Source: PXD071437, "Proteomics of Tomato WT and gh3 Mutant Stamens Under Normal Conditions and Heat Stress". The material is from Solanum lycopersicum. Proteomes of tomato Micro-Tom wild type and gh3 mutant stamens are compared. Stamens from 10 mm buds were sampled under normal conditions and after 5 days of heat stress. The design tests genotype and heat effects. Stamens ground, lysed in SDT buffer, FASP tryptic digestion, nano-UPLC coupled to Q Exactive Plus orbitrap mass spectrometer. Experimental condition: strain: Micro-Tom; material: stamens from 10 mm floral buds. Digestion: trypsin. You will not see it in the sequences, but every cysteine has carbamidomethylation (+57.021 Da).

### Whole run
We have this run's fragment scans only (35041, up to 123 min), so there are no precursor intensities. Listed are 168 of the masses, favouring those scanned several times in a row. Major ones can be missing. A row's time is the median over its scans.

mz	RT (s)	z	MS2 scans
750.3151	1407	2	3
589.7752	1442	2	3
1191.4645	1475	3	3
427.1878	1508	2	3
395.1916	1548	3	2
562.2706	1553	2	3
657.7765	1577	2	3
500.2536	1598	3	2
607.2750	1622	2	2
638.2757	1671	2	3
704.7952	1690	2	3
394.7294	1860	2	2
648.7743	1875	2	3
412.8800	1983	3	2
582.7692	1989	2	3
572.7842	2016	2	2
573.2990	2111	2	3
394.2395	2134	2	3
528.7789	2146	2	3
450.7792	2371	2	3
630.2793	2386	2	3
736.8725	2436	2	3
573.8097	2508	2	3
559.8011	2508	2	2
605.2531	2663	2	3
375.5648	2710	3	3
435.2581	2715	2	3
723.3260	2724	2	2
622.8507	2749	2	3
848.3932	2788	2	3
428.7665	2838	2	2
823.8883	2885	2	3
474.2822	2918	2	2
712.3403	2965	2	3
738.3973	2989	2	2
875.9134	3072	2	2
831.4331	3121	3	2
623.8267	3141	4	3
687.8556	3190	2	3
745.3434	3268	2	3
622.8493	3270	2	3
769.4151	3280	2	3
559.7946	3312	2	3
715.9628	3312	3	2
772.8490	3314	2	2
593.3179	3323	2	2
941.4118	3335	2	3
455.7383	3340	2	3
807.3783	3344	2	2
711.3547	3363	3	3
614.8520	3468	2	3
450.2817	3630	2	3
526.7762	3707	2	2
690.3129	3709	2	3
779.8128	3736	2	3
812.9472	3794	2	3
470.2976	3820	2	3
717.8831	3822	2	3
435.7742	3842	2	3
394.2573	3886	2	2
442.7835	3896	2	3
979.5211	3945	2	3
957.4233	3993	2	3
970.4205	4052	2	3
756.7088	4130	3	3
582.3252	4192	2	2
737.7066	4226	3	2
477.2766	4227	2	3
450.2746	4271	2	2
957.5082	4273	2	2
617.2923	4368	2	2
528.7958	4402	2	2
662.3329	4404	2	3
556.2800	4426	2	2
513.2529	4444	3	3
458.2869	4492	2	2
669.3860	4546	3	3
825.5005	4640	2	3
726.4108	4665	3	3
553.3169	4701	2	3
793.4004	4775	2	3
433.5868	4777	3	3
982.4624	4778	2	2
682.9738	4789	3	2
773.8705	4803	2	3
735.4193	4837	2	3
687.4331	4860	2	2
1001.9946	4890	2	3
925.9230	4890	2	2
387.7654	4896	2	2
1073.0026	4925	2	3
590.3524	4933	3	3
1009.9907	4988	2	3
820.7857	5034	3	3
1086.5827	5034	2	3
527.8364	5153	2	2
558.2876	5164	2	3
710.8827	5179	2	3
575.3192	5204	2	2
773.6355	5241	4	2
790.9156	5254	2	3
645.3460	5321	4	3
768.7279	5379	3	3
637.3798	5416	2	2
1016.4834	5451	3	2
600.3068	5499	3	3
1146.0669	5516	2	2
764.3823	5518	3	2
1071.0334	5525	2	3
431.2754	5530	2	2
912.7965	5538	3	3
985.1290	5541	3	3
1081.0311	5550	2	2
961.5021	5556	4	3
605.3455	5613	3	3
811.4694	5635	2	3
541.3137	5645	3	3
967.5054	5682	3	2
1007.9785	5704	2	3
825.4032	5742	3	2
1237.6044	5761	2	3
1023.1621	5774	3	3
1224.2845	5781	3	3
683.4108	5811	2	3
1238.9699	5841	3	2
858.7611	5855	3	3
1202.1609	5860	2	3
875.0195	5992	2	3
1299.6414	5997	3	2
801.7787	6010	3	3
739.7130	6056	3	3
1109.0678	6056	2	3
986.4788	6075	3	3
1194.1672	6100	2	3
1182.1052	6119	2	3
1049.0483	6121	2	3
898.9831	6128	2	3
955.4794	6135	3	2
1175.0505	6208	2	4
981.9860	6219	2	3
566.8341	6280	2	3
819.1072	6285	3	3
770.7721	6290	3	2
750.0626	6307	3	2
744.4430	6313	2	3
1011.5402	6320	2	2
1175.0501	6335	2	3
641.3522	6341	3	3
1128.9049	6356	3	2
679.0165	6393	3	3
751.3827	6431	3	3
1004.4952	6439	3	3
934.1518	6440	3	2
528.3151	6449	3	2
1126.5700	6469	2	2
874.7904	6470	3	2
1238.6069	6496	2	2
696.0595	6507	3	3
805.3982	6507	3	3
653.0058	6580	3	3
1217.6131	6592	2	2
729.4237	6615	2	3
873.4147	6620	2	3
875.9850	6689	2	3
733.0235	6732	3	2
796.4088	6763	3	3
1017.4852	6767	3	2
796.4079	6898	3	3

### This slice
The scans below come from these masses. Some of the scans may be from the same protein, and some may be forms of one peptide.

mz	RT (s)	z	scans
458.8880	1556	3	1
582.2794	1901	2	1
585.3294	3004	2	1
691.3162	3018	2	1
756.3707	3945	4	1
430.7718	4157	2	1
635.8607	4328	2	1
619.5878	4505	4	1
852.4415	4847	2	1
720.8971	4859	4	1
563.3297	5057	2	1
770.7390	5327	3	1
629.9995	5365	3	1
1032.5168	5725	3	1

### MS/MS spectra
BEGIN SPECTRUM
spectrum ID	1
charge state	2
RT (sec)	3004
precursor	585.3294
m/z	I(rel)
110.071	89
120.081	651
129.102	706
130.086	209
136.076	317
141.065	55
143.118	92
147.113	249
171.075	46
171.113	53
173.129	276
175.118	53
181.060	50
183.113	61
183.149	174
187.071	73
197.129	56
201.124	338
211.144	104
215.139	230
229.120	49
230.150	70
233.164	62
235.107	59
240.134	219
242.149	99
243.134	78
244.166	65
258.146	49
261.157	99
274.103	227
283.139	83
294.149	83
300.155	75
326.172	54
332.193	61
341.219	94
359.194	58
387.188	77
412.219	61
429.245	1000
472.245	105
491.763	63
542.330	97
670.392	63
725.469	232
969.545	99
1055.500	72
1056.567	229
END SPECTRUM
Peaks accounted for: {"147.113": "y1 +K", "261.157": "y2 +N", "332.193": "y3 +A", "429.245": "y4 +P", "542.330": "y5 +L", "670.392": "y6 +Q", "969.545": "y9 +GEI", "1056.567": "y10 +S", "201.124": "b2 +IS", "258.146": "b3 +G", "387.188": "b4 +E", "129.102": "y1-H2O", "130.086": "y1-NH3", "412.219": "y4-NH3", "183.113": "b2-H2O", "240.134": "b3-H2O", "173.129": "a2", "230.150": "a3", "359.194": "a4", "183.149": "int LP-CO", "187.071": "int GE", "211.144": "int LP", "215.139": "int EI-CO", "242.149": "int IQ", "243.134": "int EI", "274.103": "int SGE", "283.139": "int PAN", "300.155": "int GEI"}
Top candidate: ISGEIQLPANK (0.99)

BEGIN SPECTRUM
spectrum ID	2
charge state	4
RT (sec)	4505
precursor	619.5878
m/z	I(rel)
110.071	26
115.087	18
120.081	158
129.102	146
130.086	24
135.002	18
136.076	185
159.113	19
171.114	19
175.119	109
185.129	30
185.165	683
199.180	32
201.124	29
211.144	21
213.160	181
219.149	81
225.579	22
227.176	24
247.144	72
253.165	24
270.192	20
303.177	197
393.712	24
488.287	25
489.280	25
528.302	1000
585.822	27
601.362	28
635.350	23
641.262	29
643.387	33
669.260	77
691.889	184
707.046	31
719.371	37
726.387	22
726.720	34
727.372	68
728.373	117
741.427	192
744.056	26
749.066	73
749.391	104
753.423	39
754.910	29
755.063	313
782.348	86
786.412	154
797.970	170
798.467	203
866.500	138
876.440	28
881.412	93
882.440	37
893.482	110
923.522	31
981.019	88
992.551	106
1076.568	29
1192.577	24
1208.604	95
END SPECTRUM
Peaks accounted for: {"175.119": "y1 +R", "303.177": "y3 +GA", "786.412": "y8", "393.712": "y8^2+", "528.302": "y10^2+ +LR", "585.822": "y11^2+ +D", "635.350": "y12^2+ +V", "691.889": "y13^2+ +L", "741.427": "y14^2+ +V", "797.970": "y15^2+ +L", "866.500": "y16^2+ +H", "923.522": "y17^2+ +N", "981.019": "y18^2+ +D", "707.046": "y20^3+ +GT", "755.063": "y22^3+ +SG", "213.160": "b2 +LV", "881.412": "b9", "744.056": "b22^3+", "185.165": "a2", "171.114": "int LG", "211.144": "int PL", "270.192": "int LR", "110.071": "imm(H)", "798.467": "y15^2+ isotope"}
Top candidate: LVSGGTDNHLVLVDLRPLGTDGAR (0.99)

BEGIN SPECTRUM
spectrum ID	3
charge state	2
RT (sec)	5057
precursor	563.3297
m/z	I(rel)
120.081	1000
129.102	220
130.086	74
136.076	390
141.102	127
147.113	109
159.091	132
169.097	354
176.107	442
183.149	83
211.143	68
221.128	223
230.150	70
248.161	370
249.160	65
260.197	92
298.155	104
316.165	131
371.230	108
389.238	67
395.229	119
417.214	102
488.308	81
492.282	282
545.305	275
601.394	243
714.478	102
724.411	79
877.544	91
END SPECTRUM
Peaks accounted for: {"147.113": "y1 +K", "260.197": "y2 +I", "389.238": "y3 +E", "488.308": "y4 +V", "601.394": "y5 +I", "714.478": "y6 +L", "877.544": "y7 +Y", "129.102": "y1-H2O", "130.086": "y1-NH3", "371.230": "y3-H2O", "221.128": "a2", "120.081": "imm(F)", "136.076": "imm(Y)"}
Top candidate: FTYLIVEIK (0.99)

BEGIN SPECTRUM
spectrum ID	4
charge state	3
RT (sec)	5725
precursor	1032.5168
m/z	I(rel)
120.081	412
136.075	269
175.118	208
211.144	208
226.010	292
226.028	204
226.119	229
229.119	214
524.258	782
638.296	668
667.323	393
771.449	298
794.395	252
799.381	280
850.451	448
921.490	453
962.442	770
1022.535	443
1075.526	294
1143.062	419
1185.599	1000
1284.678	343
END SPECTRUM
Peaks accounted for: {"175.118": "y1 +R", "524.258": "y4 +PHD", "638.296": "y5 +N", "850.451": "y7 +VL", "921.490": "y8 +A", "1185.599": "y10 +YT", "1284.678": "y11 +V", "1022.535": "b9", "667.323": "b6-NH3", "794.395": "b7-H2O", "211.144": "int PL", "226.119": "int QP", "229.119": "int EV", "120.081": "imm(F)", "136.075": "imm(Y)"}
Top candidate: QWGVNVQPLSGSPANFEVYTAVLNPHDR (0.90)

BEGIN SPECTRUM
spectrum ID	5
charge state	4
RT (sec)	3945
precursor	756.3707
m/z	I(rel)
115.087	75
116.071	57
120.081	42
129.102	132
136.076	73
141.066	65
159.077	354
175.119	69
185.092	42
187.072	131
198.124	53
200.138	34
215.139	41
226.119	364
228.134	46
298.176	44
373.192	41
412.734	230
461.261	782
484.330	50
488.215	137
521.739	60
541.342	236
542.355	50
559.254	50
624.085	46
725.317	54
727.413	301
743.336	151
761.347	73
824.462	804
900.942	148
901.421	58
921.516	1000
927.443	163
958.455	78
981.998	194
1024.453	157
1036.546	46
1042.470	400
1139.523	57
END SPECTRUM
Peaks accounted for: {"175.119": "y1 +R", "484.330": "y4 +PVL", "541.342": "y5 +G", "727.413": "y7 +GE", "824.462": "y8 +P", "412.734": "y8^2+", "921.516": "y9 +P", "461.261": "y9^2+", "1036.546": "y10 +D", "981.998": "y18^2+", "187.072": "b2 +DA", "559.254": "b5 +PQF", "1042.470": "b10-H2O", "1139.523": "b11-H2O", "927.443": "b17-H2O^2+", "159.077": "a2", "198.124": "int PQ-CO", "215.139": "int TL", "226.119": "int PQ", "488.215": "int PQFD", "120.081": "imm(F)"}
Top candidate: DAPQFDATTLPDDKKDLDDPPGEGPVLR (0.90)

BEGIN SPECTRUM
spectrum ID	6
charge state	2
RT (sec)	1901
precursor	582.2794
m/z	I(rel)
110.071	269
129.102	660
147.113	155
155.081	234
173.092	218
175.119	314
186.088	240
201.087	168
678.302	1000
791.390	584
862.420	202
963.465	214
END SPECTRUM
Peaks accounted for: {"175.119": "y1 +R", "678.302": "y6", "791.390": "y7 +L", "862.420": "y8 +A", "963.465": "y9 +T", "201.087": "b2 +AE", "173.092": "a2"}
Top candidate: AETALSEASER (0.99)

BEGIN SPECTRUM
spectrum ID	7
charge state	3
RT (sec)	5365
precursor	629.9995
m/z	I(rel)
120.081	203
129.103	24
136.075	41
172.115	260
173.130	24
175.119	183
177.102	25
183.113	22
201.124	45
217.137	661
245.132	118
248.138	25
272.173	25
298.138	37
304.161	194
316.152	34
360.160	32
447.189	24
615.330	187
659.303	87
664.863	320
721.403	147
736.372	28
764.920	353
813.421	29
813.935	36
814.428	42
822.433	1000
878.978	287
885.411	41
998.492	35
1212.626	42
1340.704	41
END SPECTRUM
Peaks accounted for: {"175.119": "y1 +R", "304.161": "y2 +E", "659.303": "y5 +PEE", "615.330": "y10^2+", "664.863": "y11^2+ +V", "721.403": "y12^2+ +I", "764.920": "y13^2+ +S", "822.433": "y14^2+ +D", "878.978": "y15^2+ +L", "245.132": "b2 +ML", "360.160": "b3 +D", "447.189": "b4 +S", "885.411": "y7-NH3", "998.492": "y8-NH3", "1212.626": "y10-NH3", "813.421": "y14-H2O^2+", "217.137": "a2", "173.130": "int SI-CO", "183.113": "int SI-H2O", "201.124": "int SI", "298.138": "int LDS-H2O", "316.152": "int LDS"}
Top candidate: MLDSIVTLLSRPEEER (0.99)

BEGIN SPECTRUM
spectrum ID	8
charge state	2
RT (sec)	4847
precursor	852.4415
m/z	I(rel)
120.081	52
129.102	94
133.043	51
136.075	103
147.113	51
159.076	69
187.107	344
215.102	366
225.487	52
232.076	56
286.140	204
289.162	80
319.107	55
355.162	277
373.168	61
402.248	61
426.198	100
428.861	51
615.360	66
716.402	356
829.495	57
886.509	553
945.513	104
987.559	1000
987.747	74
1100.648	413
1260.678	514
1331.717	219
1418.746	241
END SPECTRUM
Peaks accounted for: {"289.162": "y2 +NR", "402.248": "y3 +L", "615.360": "y5 +NV", "716.402": "y6 +T", "829.495": "y7 +L", "886.509": "y8 +G", "987.559": "y9 +T", "1100.648": "y10 +I", "1260.678": "y11 +C", "1331.717": "y12 +A", "1418.746": "y13 +S", "215.102": "b2 +DV", "286.140": "b3 +A", "373.168": "b4 +S", "355.162": "b4-H2O", "426.198": "b5-H2O", "187.107": "a2", "159.076": "int AS", "232.076": "int AC", "319.107": "int SAC", "133.043": "imm(C(cam))"}
Top candidate: DVASACITGLTNVLNR (0.99)

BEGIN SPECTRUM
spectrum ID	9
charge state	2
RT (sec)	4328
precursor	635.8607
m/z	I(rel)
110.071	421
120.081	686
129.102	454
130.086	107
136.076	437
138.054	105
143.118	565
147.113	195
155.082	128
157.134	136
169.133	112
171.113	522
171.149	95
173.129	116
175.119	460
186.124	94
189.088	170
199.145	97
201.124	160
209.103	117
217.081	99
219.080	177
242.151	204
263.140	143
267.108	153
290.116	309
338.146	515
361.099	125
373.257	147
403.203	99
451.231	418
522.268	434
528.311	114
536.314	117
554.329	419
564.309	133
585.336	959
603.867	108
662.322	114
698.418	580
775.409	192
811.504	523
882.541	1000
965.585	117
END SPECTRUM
Peaks accounted for: {"175.119": "y1 +R", "373.257": "y3 +VV", "585.336": "y5 +PD", "698.418": "y6 +L", "811.504": "y7 +L", "882.541": "y8 +A", "171.113": "b2 +AV", "242.151": "b3 +A", "143.118": "a2", "603.867": "precursor-CH4SO^2+", "171.149": "int VV-CO", "199.145": "int VV", "219.080": "int AM(ox)", "290.116": "int AM(ox)A", "403.203": "int AM(ox)AL"}
Top candidate: AVAM(ox)ALLPDVVR (0.99)

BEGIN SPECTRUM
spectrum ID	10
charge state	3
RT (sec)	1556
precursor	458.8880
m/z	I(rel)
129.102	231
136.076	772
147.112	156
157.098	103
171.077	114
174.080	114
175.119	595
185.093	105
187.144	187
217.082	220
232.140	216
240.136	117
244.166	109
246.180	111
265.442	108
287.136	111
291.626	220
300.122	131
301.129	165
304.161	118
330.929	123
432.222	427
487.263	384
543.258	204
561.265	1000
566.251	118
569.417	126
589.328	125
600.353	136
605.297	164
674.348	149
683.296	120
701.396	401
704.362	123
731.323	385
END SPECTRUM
Peaks accounted for: {"175.119": "y1 +R", "304.161": "y2 +E", "432.222": "y3 +Q", "561.265": "y4 +E", "674.348": "y5 +I", "287.136": "y2-NH3", "543.258": "y4-H2O", "240.136": "b2-NH3", "683.296": "b6-H2O"}
Top candidate: QKAEDEIEQER (0.99)

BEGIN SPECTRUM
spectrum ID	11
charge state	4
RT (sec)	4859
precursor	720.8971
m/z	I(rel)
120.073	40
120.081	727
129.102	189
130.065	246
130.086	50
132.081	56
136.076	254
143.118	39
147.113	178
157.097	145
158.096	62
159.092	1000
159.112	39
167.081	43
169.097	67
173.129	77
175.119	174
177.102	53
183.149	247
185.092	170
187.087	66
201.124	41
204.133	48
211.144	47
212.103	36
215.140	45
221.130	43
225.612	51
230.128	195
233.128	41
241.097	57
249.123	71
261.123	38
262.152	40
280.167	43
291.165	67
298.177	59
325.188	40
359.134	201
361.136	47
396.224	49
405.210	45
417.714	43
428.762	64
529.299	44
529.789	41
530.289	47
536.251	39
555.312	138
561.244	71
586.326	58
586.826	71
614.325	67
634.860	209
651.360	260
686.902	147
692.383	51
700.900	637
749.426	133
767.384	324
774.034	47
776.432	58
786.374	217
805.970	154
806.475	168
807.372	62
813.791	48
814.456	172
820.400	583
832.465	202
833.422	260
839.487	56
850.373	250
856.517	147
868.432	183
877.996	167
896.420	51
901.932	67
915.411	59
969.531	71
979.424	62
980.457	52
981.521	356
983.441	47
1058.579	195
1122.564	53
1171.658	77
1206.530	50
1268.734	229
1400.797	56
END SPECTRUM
Peaks accounted for: {"147.113": "y1 +K", "856.517": "y7", "428.762": "y7^2+", "1058.579": "y9 +SD", "529.789": "y9^2+", "1171.658": "y10 +I", "586.326": "y10^2+", "634.860": "y11^2+ +P", "832.465": "y15^2+", "555.312": "y15^3+", "813.791": "y22^3+", "129.102": "y1-H2O", "130.086": "y1-NH3", "839.487": "y7-NH3", "230.128": "a2", "280.167": "int PIS-H2O", "298.177": "int PIS", "325.188": "int PNL", "396.224": "int NLPA", "159.092": "imm(W)", "530.289": "y9^2+ isotope", "586.826": "y10^2+ isotope"}
Top candidate: WAPSPPKEPNLPALNPISDPEKELIK (0.90)

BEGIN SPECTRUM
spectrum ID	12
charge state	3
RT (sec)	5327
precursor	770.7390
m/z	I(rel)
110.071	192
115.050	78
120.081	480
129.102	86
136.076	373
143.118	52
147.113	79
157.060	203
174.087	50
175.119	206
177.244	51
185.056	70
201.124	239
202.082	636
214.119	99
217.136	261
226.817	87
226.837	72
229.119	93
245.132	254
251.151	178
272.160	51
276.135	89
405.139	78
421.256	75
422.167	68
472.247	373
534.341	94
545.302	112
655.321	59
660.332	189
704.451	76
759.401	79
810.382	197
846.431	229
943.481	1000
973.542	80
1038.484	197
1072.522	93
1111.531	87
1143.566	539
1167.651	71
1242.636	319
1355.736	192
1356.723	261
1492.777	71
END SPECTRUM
Peaks accounted for: {"175.119": "y1 +R", "545.302": "y4 +EQI", "660.332": "y5 +D", "759.401": "y6 +V", "846.431": "y7 +S", "943.481": "y8 +P", "472.247": "y8^2+", "1072.522": "y9 +E", "1143.566": "y10 +A", "1242.636": "y11 +V", "1492.777": "y13 +HL", "973.542": "y18^2+", "202.082": "b2 +SN", "422.167": "b4 +YG", "1167.651": "b11", "185.056": "b2-NH3", "405.139": "b4-NH3", "174.087": "a2", "251.151": "int LH", "421.256": "int AVLH", "110.071": "imm(H)", "136.076": "imm(Y)"}
Top candidate: SNYGLAVLHLVAEPSVDEQIR (0.99)

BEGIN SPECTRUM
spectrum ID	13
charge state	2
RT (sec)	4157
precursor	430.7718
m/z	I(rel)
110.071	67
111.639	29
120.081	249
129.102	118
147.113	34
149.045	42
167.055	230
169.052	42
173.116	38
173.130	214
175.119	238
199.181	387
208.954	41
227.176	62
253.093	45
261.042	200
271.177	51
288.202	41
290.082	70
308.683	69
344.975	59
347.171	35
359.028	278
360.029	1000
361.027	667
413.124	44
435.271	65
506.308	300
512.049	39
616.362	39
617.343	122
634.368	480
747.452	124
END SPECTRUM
Peaks accounted for: {"175.119": "y1 +R", "288.202": "y2 +L", "435.271": "y3 +F", "506.308": "y4 +A", "634.368": "y5 +Q", "747.452": "y6 +L", "227.176": "b2 +LL", "271.177": "y2-NH3", "617.343": "y5-NH3", "199.181": "a2", "347.171": "int QAF", "120.081": "imm(F)"}
Top candidate: LLQAFLR (0.99)

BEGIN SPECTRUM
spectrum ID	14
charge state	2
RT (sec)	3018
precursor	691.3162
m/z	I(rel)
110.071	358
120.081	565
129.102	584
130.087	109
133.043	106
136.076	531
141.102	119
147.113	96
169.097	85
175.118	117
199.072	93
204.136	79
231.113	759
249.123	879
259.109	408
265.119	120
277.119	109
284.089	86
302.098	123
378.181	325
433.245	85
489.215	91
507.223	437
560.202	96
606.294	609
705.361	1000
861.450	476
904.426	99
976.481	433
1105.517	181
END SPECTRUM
Peaks accounted for: {"147.113": "y1 +K", "378.181": "y3 +CA", "507.223": "y4 +E", "606.294": "y5 +V", "705.361": "y6 +V", "861.450": "y8 +GV", "976.481": "y9 +D", "1105.517": "y10 +E", "277.119": "b2 +EF", "129.102": "y1-H2O", "130.087": "y1-NH3", "489.215": "y4-H2O", "259.109": "b2-H2O", "560.202": "b5-H2O", "249.123": "a2", "284.089": "int EDG-H2O", "302.098": "int EDG", "120.081": "imm(F)", "133.043": "imm(C(cam))"}
Top candidate: EFEDGVVVECAK (0.99)

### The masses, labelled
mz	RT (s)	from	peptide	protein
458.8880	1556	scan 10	QKAEDEIEQER	Splicing factor 3A subunit 1 (A0A3Q7FX15)
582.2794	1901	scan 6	AETALSEASER	Importin N-terminal domain-containing protein (A0A3Q7ELJ8)
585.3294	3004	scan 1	ISGEIQLPANK	Splicing factor 3A subunit 1 (A0A3Q7FX15)
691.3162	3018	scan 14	EFEDGVVVECAK	Small ribosomal subunit protein mS35 mitochondrial conserved domain-containing protein (A0A3Q7FUC4)
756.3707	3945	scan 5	DAPQFDATTLPDDKKDLDDPPGEGPVLR	Small ribosomal subunit protein mS35 mitochondrial conserved domain-containing protein (A0A3Q7FUC4)
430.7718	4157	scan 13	LLQAFLR	Importin N-terminal domain-containing protein (A0A3Q7ELJ8)
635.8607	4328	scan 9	AVAM(ox)ALLPDVVR	Importin N-terminal domain-containing protein (A0A3Q7ELJ8)
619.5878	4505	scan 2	LVSGGTDNHLVLVDLRPLGTDGAR	Serine hydroxymethyltransferase (A0A3Q7JDH2)
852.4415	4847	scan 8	DVASACITGLTNVLNR	Importin N-terminal domain-containing protein (A0A3Q7ELJ8)
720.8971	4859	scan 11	WAPSPPKEPNLPALNPISDPEKELIK	Importin N-terminal domain-containing protein (A0A3Q7ELJ8)
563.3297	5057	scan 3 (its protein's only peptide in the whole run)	FTYLIVEIK	Mitochondrial import inner membrane translocase subunit Tim21 (A0A3Q7HTY4) (rests on one peptide)
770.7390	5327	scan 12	SNYGLAVLHLVAEPSVDEQIR	Importin N-terminal domain-containing protein (A0A3Q7ELJ8)
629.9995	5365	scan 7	MLDSIVTLLSRPEEER	Importin N-terminal domain-containing protein (A0A3Q7ELJ8)
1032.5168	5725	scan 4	QWGVNVQPLSGSPANFEVYTAVLNPHDR	Serine hydroxymethyltransferase (A0A3Q7JDH2)

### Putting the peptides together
- Scans 1 and 10: 2 peptides of Splicing factor 3A subunit 1 (A0A3Q7FX15). These scans cover residues 284-294 and 754-764 of its 840 residues.
- Scans 2 and 4: 2 peptides of Serine hydroxymethyltransferase (LOC101267301, A0A3Q7JDH2). These scans cover residues 165-192 and 395-418 of its 527 residues.
- Scans 5 and 14: 2 peptides of Small ribosomal subunit protein mS35 mitochondrial conserved domain-containing protein (A0A3Q7FUC4). These scans cover residues 266-277 and 282-309 of its 436 residues.
- Scans 6, 7, 8, 9, 11, 12 and 13: 7 peptides of Importin N-terminal domain-containing protein (A0A3Q7ELJ8). These scans cover residues 109-140, 155-180, 589-600, 679-694, 797-803 and 953-968 of its 1135 residues.